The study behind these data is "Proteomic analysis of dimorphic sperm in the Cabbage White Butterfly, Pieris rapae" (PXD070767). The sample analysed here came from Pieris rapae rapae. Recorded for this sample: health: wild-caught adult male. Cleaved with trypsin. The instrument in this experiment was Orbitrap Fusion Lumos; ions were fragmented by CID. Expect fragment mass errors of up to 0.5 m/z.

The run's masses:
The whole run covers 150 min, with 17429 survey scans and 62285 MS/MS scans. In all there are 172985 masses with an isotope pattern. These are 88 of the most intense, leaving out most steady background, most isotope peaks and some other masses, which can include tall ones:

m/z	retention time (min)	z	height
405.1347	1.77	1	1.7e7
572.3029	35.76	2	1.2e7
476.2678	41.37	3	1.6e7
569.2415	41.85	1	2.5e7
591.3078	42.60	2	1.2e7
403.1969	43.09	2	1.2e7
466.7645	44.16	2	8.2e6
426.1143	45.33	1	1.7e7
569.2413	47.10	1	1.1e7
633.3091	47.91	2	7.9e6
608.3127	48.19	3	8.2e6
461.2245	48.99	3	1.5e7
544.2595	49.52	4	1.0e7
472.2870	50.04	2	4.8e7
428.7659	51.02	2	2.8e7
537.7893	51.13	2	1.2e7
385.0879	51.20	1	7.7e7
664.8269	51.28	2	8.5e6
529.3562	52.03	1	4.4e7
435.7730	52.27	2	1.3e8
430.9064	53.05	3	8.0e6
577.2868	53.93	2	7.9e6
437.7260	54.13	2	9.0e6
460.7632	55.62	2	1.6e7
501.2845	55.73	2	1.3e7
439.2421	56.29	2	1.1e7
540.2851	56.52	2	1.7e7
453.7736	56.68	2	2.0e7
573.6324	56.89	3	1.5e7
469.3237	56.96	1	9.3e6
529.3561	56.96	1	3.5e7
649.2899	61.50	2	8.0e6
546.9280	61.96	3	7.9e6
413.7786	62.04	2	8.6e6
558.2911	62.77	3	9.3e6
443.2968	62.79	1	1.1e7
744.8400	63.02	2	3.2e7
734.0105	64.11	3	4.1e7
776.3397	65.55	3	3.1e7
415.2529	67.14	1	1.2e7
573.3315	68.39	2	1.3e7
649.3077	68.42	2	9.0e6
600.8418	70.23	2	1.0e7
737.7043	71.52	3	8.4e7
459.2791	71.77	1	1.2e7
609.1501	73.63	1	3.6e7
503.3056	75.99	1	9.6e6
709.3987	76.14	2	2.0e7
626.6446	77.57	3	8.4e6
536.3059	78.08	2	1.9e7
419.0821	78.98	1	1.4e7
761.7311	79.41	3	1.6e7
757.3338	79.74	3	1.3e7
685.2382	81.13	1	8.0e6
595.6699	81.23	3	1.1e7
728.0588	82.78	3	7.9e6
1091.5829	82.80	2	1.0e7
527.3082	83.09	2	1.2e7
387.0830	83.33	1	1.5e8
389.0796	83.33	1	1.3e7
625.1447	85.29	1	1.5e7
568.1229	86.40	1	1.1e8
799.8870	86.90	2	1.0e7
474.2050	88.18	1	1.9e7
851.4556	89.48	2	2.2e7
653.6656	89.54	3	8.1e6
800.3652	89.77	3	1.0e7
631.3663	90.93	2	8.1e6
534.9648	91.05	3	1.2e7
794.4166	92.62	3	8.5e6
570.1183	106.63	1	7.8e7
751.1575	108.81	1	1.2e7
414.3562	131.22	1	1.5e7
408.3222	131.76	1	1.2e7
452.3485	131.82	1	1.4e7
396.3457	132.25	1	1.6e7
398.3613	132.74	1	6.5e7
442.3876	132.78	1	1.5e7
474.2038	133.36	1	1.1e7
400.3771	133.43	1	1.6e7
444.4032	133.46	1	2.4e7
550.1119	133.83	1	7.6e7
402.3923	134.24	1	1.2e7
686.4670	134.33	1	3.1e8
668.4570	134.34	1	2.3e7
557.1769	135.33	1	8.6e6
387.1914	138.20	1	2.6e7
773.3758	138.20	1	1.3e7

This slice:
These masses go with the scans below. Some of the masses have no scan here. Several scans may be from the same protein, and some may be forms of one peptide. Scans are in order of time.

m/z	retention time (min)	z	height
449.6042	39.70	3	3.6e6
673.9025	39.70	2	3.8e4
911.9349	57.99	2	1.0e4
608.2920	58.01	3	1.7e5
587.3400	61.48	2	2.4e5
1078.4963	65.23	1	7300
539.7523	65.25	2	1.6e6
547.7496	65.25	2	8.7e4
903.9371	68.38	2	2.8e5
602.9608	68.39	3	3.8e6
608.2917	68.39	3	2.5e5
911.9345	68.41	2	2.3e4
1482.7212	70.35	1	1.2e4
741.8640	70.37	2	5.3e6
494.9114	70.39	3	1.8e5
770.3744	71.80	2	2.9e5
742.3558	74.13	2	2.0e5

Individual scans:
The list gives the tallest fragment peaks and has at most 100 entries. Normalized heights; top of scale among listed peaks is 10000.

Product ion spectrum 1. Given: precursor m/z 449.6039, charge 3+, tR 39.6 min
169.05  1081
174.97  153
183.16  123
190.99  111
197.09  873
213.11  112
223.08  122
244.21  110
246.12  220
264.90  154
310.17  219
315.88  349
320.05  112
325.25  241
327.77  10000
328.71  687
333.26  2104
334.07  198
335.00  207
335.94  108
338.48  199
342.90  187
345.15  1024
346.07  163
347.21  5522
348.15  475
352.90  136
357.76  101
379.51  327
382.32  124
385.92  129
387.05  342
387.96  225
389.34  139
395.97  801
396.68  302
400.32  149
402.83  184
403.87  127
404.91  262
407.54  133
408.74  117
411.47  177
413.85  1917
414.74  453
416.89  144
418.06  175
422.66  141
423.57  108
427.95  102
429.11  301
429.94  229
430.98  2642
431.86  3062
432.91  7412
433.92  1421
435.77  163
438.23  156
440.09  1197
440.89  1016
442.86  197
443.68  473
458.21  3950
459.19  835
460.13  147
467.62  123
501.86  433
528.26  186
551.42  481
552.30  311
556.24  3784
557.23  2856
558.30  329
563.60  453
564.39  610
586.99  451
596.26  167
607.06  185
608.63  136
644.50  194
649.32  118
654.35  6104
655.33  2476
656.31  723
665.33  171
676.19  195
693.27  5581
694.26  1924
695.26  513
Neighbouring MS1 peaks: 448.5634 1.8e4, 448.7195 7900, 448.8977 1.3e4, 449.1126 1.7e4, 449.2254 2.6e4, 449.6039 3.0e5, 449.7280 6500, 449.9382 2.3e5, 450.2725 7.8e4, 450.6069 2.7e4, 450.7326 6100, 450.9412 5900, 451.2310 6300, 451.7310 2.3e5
Peaks accounted for:
246.12,y2
327.77,y6^2
345.15,y3
347.21,b6^2
395.97,b7^2 or y7^2
458.21,y4
459.19,y4 isotope
501.86,b9^2
551.42,b10^2
556.24,b5
654.35,y6
655.33,y6 isotope
693.27,b6
694.26,b6 isotope
Call: RQASLHPVLVAR - very high, 99%

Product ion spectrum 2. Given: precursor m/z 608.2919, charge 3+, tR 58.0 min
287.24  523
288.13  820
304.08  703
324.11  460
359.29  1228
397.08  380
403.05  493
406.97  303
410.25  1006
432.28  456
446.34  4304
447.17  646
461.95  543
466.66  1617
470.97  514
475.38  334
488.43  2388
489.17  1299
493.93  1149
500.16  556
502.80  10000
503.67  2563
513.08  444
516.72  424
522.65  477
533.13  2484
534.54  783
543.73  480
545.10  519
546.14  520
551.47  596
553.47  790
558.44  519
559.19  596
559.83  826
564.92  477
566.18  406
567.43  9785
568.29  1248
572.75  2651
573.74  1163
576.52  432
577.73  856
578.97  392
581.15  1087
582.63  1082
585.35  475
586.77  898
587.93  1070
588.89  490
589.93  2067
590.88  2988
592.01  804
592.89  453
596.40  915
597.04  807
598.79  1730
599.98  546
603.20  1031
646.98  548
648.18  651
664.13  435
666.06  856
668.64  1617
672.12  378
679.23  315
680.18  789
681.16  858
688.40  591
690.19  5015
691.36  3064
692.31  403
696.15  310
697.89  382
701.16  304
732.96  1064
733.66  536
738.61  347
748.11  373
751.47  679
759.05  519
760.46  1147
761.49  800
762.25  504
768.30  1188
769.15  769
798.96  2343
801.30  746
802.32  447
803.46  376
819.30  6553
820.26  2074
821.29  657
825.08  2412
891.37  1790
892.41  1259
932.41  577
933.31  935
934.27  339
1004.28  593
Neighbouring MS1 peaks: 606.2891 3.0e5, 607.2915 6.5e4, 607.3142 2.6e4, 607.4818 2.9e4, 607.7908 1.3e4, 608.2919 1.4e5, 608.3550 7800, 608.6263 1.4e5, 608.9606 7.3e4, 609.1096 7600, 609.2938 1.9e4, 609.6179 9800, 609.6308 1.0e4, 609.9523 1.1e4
Peaks accounted for:
288.13,y2
304.08,b2
359.29,y3
410.25,y7^2
446.34,b7^2
466.66,y8^2
488.43,y4
493.93,b8-H2O^2
500.16,b4
502.80,b8^2
567.43,b9^2
603.20,y5
668.64,b11^2
690.19,y6
732.96,b12^2
760.46,y13^2
768.30,b13^2
819.30,y7
820.26,y7 isotope
825.08,b14^2
891.37,b7
892.41,b7 isotope
932.41,y8
Call: FRPVM(ox)DEIESDEALR - very high, 99%

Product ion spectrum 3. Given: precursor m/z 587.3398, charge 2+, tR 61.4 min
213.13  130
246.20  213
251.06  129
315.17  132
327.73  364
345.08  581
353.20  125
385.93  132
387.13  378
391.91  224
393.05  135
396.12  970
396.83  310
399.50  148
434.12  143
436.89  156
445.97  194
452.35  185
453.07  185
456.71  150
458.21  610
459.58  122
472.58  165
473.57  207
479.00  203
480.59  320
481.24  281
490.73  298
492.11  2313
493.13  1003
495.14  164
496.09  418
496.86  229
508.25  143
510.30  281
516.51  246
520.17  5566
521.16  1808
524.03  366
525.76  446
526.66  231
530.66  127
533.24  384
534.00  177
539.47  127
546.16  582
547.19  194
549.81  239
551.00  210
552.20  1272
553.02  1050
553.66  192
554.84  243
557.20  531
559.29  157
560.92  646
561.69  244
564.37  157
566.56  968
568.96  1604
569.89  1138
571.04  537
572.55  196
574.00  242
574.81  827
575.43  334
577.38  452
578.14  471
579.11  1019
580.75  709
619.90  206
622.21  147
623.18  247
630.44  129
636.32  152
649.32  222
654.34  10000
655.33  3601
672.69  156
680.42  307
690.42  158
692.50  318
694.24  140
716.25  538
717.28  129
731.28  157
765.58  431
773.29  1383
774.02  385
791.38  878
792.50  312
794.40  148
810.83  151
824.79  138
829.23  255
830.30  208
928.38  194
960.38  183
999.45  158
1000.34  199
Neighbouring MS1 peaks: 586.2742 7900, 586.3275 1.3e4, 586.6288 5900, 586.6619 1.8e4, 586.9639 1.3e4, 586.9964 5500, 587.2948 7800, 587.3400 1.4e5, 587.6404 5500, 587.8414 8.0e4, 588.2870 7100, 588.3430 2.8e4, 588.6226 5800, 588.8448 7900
Against scan 1, this peptide measures about 173.12 Da lighter. Recurring here: scan 1's y2, y3, y4 and y6. Shifted by that mass: that scan's b6 to 520.17 (b5 here).
Peaks accounted for:
246.20,y2
345.08,y3
396.12,y7^2
458.21,y4
520.17,b5
521.16,b5 isotope
557.20,y5
579.11,p-NH3^2
654.34,y6
655.33,y6 isotope
716.25,b7
717.28,b7 isotope
791.38,y7
792.50,y7 isotope
Call: (pyro)-QASLHPVLVAR - very high, 99%

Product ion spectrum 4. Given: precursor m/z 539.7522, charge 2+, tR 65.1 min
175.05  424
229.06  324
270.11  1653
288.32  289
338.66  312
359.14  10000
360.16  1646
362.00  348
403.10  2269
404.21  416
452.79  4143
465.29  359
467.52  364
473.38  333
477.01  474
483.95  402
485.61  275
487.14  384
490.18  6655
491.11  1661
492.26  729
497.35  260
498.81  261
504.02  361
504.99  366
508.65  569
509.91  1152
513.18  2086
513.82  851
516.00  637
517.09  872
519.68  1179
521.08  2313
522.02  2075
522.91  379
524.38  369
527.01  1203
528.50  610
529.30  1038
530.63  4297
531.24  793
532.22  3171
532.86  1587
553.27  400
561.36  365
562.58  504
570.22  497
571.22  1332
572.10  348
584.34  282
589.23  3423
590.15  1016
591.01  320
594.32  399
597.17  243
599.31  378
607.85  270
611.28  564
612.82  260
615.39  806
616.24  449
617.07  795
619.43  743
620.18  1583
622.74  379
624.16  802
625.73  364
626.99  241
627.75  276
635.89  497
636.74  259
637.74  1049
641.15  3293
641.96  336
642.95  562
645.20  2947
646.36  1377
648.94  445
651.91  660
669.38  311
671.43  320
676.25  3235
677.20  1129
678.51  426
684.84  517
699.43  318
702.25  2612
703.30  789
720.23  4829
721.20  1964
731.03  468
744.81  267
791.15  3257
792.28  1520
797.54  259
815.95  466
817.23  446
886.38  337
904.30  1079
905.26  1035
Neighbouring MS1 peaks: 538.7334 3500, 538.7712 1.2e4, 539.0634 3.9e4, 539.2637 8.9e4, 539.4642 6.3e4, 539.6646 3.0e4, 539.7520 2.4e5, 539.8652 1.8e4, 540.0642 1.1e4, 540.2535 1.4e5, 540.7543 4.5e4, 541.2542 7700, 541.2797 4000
Peaks accounted for:
270.11,b3-H2O
359.14,y3
360.16,y3 isotope
403.10,b4
404.21,b4 isotope
452.79,y7^2
490.18,y4
491.11,y4 isotope
530.63,p-H2O^2
571.22,b5-H2O
572.10,b5-H2O isotope
589.23,b5
590.15,b5 isotope
676.25,y5
677.20,y5 isotope
702.25,b6-H2O
703.30,b6-H2O isotope
720.23,b6
721.20,b6 isotope
791.15,y6
792.28,y6 isotope
817.23,b7
904.30,b8 or y7
Call: SSLDWMPSR - very high, 99%

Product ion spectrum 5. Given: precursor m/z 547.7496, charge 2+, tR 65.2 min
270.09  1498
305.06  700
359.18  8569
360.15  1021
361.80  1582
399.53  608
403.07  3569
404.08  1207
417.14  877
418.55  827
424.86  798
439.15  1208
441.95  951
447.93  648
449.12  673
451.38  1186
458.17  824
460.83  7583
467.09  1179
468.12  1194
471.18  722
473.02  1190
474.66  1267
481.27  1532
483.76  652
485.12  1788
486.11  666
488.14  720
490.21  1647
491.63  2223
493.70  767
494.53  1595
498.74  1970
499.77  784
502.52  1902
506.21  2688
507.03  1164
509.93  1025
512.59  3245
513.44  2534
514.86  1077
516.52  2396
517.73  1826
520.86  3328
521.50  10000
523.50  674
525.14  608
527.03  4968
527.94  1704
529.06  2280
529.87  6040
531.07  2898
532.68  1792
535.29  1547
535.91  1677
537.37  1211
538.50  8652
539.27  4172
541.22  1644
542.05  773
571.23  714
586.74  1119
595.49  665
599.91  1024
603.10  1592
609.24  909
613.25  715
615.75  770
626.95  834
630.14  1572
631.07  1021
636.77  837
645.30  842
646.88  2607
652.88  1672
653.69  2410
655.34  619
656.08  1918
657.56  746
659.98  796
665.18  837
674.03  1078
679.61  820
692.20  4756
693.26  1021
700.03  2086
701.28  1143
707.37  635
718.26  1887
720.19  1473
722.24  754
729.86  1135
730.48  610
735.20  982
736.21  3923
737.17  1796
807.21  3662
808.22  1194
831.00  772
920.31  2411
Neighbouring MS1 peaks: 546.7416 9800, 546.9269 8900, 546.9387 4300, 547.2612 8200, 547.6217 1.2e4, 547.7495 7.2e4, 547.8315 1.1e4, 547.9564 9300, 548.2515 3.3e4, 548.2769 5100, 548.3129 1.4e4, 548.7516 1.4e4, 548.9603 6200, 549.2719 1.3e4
Against scan 4, this peptide measures about 15.99 Da heavier. Recurring here: that scan's b4 and y3. Moved by the same mass, divided by the ion's charge: that scan's b6 to 736.21, y4 to 506.21, y5 to 692.20, y6 to 807.21, y7^2 to 460.83.
Peaks accounted for:
270.09,b3-H2O
359.18,y3
360.15,y3 isotope
403.07,b4
404.08,b4 isotope
460.83,y7^2
488.14,y4-H2O
506.21,y4
507.03,y4 isotope
538.50,p-H2O^2
571.23,b5-H2O
692.20,y5
693.26,y5 isotope
736.21,b6
737.17,b6 isotope
807.21,y6
808.22,y6 isotope
920.31,y7 or b8
Call: SSLDWM(ox)PSR - very high, 99%

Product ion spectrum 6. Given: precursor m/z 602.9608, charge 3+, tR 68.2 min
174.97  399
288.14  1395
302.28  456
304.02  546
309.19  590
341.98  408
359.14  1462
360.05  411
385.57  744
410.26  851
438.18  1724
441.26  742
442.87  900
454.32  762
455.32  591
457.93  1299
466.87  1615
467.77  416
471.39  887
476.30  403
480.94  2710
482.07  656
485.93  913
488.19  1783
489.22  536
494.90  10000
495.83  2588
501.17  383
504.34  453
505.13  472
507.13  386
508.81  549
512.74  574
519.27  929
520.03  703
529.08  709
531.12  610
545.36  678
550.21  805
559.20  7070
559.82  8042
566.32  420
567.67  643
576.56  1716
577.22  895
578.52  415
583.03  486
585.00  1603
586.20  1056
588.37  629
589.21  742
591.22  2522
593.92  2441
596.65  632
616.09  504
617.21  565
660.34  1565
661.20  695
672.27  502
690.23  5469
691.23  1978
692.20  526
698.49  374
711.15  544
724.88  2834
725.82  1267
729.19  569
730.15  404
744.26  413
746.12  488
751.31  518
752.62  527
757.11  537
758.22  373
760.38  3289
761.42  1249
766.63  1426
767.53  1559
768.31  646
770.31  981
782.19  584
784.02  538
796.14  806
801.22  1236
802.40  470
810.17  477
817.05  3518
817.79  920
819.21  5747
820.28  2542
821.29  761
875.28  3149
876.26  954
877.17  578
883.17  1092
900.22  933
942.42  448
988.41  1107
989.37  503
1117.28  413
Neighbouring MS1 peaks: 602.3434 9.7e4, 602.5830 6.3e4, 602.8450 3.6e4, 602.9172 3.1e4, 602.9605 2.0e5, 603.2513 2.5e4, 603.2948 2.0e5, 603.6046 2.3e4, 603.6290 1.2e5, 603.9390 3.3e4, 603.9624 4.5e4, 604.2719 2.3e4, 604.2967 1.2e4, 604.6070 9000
Against scan 2, this peptide measures about 15.99 Da lighter. Shared peaks include scan 2's b2, y2, y3, y4, y6, y7, y7^2 and y8^2. Moved by the same mass, divided by the ion's charge: that scan's b7 to 875.28, b7^2 to 438.18, b8^2 to 494.90, b9^2 to 559.20, b11^2 to 660.34.
Peaks accounted for:
174.97,y1
288.14,y2
304.02,b2
359.14,y3
360.05,y3 isotope
410.26,y7^2
438.18,b7^2
466.87,y8^2
488.19,y4
489.22,y4 isotope
494.90,b8^2
531.12,y9^2
550.21,b9-H2O^2
559.20,b9^2
593.92,b10-H2O^2
660.34,b11^2
672.27,y6-H2O
690.23,y6
691.23,y6 isotope
724.88,b12^2
760.38,b13^2
817.05,b14^2
819.21,y7
820.28,y7 isotope
875.28,b7
876.26,b7 isotope
988.41,b8
989.37,b8 isotope
Call: FRPVMDEIESDEALR - very high, 99%

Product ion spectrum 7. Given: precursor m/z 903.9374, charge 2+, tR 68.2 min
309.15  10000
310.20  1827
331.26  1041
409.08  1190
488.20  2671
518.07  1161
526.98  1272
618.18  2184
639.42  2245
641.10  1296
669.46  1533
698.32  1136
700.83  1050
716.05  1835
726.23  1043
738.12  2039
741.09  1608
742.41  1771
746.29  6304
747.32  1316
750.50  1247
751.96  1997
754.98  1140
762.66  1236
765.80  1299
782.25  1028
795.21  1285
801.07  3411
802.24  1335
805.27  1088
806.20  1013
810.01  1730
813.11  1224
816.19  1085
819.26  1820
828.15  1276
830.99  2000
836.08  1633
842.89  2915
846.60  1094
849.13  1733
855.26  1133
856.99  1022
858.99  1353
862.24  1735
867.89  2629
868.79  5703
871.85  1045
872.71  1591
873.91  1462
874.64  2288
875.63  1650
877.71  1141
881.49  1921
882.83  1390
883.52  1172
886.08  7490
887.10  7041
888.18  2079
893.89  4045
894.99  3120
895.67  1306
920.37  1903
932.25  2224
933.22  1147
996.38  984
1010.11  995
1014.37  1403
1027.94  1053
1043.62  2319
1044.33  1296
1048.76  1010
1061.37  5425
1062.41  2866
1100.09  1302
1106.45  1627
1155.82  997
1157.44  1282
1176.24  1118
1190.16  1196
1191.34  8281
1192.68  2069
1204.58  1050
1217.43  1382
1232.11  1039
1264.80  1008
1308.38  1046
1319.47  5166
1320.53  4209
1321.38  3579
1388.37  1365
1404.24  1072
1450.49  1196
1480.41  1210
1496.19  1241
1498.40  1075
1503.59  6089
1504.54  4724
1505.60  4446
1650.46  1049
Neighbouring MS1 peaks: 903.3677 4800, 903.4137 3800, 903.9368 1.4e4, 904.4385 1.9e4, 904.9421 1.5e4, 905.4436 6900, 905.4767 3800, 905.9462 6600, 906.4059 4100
Compared with scan 2, the neutral mass is about 15.99 Da lighter. Shared peaks include scan 2's y4, y7 and y8.
Peaks accounted for:
488.20,y4
746.29,b6
747.32,b6 isotope
819.26,y7
932.25,y8
933.22,y8 isotope
1061.37,y9
1062.41,y9 isotope
1204.58,b10
1319.47,b11
1320.53,b11 isotope
1503.59,y13
1504.54,y13 isotope
Call: FRPVMDEIESDEALR - very high, 98%

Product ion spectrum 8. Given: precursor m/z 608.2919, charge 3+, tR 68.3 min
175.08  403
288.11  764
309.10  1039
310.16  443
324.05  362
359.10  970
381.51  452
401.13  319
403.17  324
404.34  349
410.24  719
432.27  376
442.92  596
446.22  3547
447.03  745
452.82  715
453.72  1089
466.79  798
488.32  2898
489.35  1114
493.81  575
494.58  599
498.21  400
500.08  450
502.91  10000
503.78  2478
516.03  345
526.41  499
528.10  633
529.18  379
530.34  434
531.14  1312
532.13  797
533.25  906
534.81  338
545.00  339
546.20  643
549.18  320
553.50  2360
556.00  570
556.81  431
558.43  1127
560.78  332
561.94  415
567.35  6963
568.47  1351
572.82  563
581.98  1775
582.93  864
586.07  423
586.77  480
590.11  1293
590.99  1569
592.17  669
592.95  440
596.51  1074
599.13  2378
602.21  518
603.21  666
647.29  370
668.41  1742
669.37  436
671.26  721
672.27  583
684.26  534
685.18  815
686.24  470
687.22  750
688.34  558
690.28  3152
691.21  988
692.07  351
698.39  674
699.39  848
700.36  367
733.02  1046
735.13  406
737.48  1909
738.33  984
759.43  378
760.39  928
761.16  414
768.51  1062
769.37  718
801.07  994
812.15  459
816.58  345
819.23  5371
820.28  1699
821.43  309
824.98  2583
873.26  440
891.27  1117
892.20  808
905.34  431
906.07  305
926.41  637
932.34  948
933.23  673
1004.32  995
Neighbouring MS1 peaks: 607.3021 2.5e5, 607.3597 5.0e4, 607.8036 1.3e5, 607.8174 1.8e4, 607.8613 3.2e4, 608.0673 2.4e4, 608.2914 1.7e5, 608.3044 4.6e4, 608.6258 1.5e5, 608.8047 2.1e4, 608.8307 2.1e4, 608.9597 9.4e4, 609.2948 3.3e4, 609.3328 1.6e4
The same precursor as scan 2, but 10 min later. Shared peaks include that scan's y2, y3, y4, y5, y6, y7, y8 and y13^2.
Peaks accounted for:
175.08,y1
288.11,y2
359.10,y3
446.22,b7^2
488.32,y4
489.35,y4 isotope
500.08,b4
502.91,b8^2
531.14,y9^2
558.43,b9-H2O^2
567.35,b9^2
603.21,y5
647.29,b5
668.41,b11^2
690.28,y6
691.21,y6 isotope
733.02,b12^2
760.39,y13^2
768.51,b13^2
819.23,y7
820.28,y7 isotope
824.98,b14^2
891.27,b7
892.20,b7 isotope
932.34,y8
933.23,y8 isotope
1004.32,b8
Call: FRPVM(ox)DEIESDEALR - very high, 99%

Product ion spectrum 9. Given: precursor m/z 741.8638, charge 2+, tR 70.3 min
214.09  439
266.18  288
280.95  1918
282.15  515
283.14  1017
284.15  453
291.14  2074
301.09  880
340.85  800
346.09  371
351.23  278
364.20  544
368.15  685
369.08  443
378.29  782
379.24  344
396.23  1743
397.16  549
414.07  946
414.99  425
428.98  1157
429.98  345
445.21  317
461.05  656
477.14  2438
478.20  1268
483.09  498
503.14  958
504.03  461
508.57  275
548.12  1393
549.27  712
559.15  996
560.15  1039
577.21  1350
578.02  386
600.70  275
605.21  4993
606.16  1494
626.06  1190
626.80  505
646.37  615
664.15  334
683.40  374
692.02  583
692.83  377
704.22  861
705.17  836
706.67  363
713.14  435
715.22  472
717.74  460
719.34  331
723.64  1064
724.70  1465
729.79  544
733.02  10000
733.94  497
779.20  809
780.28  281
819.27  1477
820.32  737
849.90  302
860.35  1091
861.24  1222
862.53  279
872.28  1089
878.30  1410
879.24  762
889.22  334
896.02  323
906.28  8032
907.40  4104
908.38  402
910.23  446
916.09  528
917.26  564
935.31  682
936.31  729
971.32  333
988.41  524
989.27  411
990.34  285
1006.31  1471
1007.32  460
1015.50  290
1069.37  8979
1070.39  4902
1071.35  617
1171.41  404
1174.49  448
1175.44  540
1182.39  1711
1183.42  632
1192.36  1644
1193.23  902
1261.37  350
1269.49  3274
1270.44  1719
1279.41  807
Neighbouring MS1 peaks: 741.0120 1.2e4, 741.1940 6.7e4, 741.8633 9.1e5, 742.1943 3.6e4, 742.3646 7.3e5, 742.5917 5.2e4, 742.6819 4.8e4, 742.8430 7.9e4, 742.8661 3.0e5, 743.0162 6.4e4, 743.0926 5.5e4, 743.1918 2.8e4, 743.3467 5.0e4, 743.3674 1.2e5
Peaks accounted for:
214.09,b2
283.14,b3-H2O
291.14,y3
301.09,b3
396.23,b4-H2O
414.07,b4
477.14,y4
548.12,y5
559.15,b5-H2O
560.15,b5-NH3
577.21,b5
578.02,b5 isotope
605.21,y6
606.16,y6 isotope
664.15,b6
704.22,y7
733.02,p-H2O^2
779.20,b7
780.28,b7 isotope
819.27,y8
820.32,y8 isotope
860.35,b8-H2O
861.24,b8-NH3
878.30,b8
879.24,b8 isotope
906.28,y9
907.40,y9 isotope
917.26,b9-H2O
935.31,b9
988.41,b10-H2O
1006.31,b10
1007.32,b10 isotope
1069.37,y10
1070.39,y10 isotope
1174.49,b11-H2O
1175.44,b11-NH3
1182.39,y11
1183.42,y11 isotope
1192.36,b11
1193.23,b11 isotope
1261.37,b12-H2O
1269.49,y12
1270.44,y12 isotope
1279.41,b12
Call: VNSLYSDVGAWSGK - very high, 99%

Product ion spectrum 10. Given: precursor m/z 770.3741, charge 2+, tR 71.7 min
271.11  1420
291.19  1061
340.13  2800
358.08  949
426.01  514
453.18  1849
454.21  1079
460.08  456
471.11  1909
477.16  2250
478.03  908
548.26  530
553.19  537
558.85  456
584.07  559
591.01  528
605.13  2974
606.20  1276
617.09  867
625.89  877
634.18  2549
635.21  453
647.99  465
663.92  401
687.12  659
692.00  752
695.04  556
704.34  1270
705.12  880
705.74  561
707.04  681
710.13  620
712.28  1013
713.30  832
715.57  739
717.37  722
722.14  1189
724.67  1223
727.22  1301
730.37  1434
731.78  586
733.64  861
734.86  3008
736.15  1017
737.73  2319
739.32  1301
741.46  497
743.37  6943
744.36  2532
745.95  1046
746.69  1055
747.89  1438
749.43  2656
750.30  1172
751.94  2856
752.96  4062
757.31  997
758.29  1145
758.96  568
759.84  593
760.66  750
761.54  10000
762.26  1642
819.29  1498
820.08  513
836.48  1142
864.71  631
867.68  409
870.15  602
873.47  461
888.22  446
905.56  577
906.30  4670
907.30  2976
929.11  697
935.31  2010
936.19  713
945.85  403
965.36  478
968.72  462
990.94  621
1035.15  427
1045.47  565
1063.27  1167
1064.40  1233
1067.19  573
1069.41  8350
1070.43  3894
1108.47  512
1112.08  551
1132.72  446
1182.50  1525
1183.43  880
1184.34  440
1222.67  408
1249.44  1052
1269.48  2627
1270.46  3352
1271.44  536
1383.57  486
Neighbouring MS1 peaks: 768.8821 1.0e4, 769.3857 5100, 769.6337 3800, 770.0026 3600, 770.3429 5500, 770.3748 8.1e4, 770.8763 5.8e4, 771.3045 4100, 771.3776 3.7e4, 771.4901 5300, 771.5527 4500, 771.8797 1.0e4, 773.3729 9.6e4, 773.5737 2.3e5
Compared with scan 9, the neutral mass is about 57.02 Da heavier. The peaks in common include scan 9's y5, y6, y7, y8, y9, y10, y11 and y12. Moved by the same mass: scan 9's b2 to 271.11, b3 to 358.08, b4 to 471.11, b5 to 634.18, b8 to 935.31.
Peaks accounted for:
271.11,b2
291.19,y3
340.13,b3-H2O
358.08,b3
453.18,b4-H2O
460.08,y4-NH3
471.11,b4
477.16,y4
478.03,y4 isotope
548.26,y5
605.13,y6
617.09,b5-NH3
634.18,b5
704.34,y7
761.54,p-H2O^2
819.29,y8
888.22,y9-H2O
906.30,y9
907.30,y9 isotope
935.31,b8
936.19,b8 isotope
1045.47,b10-H2O
1063.27,b10
1069.41,y10
1070.43,y10 isotope
1182.50,y11
1183.43,y11 isotope
1249.44,b11
1269.48,y12
1383.57,y13
Call: (cam)-VNSLYSDVGAWSGK - moderate, 80%

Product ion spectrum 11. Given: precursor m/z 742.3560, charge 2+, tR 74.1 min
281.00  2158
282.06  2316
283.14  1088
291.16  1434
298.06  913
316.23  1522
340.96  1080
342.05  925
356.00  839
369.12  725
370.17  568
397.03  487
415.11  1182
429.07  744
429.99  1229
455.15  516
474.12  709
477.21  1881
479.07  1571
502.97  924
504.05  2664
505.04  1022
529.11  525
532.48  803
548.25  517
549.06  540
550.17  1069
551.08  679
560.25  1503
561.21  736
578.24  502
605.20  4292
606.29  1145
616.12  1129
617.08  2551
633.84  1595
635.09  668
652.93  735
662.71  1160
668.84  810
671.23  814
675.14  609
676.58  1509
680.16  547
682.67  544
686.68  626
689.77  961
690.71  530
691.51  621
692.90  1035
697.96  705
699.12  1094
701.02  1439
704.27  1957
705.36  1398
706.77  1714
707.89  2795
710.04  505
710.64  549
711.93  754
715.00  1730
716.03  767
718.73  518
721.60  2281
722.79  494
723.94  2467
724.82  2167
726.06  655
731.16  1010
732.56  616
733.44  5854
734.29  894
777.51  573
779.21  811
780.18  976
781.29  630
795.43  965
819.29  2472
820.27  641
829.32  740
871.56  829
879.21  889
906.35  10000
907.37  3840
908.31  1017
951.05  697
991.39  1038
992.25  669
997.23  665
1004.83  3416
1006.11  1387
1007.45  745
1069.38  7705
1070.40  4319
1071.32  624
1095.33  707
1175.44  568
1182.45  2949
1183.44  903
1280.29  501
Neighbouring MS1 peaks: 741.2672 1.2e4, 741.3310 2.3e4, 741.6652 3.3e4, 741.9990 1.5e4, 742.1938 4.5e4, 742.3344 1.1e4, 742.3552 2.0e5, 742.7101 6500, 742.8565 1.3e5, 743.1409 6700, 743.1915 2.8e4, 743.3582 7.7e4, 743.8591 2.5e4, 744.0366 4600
Against scan 9, this peptide measures about 0.98 Da heavier. Recurring here: scan 9's y4, y5, y6, y7, y8, y9, y10 and y11.
Peaks accounted for:
291.16,y3
397.03,b4-H2O
415.11,b4
477.21,y4
548.25,y5
550.17,a5
560.25,b5-H2O
578.24,b5
605.20,y6
606.29,y6 isotope
692.90,y13^2
704.27,y7
733.44,p-H2O^2
780.18,b7
781.29,b7 isotope
819.29,y8
820.27,y8 isotope
879.21,b8
906.35,y9
907.37,y9 isotope
1007.45,b10
1069.38,y10
1070.40,y10 isotope
1175.44,b11-H2O
1182.45,y11
1183.44,y11 isotope
Call: VN(deam)SLYSDVGAWSGK - high, 95%

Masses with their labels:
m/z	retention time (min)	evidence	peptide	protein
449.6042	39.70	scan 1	RQASLHPVLVAR	Uncharacterized protein (A0A821LBT9)
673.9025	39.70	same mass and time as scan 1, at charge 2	RQASLHPVLVAR	Uncharacterized protein (A0A821LBT9)
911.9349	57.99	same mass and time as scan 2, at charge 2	FRPVM(ox)DEIESDEALR	Uncharacterized protein (A0A821LBT9)
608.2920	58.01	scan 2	FRPVM(ox)DEIESDEALR	Uncharacterized protein (A0A821LBT9)
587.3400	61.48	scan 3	(pyro)-QASLHPVLVAR	Uncharacterized protein (A0A821LBT9)
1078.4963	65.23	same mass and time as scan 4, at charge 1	SSLDWMPSR	Uncharacterized protein (A0A821LBT9)
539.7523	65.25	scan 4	SSLDWMPSR	Uncharacterized protein (A0A821LBT9)
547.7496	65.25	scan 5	SSLDWM(ox)PSR	Uncharacterized protein (A0A821LBT9)
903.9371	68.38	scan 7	FRPVMDEIESDEALR	Uncharacterized protein (A0A821LBT9)
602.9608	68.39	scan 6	FRPVMDEIESDEALR	Uncharacterized protein (A0A821LBT9)
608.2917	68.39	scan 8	FRPVM(ox)DEIESDEALR	Uncharacterized protein (A0A821LBT9)
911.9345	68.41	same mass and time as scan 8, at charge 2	FRPVM(ox)DEIESDEALR	Uncharacterized protein (A0A821LBT9)
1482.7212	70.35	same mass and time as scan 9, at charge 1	VNSLYSDVGAWSGK	Uncharacterized protein (A0A821LBT9)
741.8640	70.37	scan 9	VNSLYSDVGAWSGK	Uncharacterized protein (A0A821LBT9)
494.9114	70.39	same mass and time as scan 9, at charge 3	VNSLYSDVGAWSGK	Uncharacterized protein (A0A821LBT9)
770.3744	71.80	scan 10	(cam)-VNSLYSDVGAWSGK (uncertain)	Uncharacterized protein (A0A821LBT9), if the peptide is right
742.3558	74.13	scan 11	VN(deam)SLYSDVGAWSGK	Uncharacterized protein (A0A821LBT9)

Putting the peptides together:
- Scans 1, 2, 3, 4, 5, 6, 7, 8, 9 and 11: 5 peptides of Uncharacterized protein (PMACD_LOCUS520, A0A821LBT9, Pieris macdunnoughi). These scans cover residues 22-71 of its 259 residues. Scan 10 may belong here too.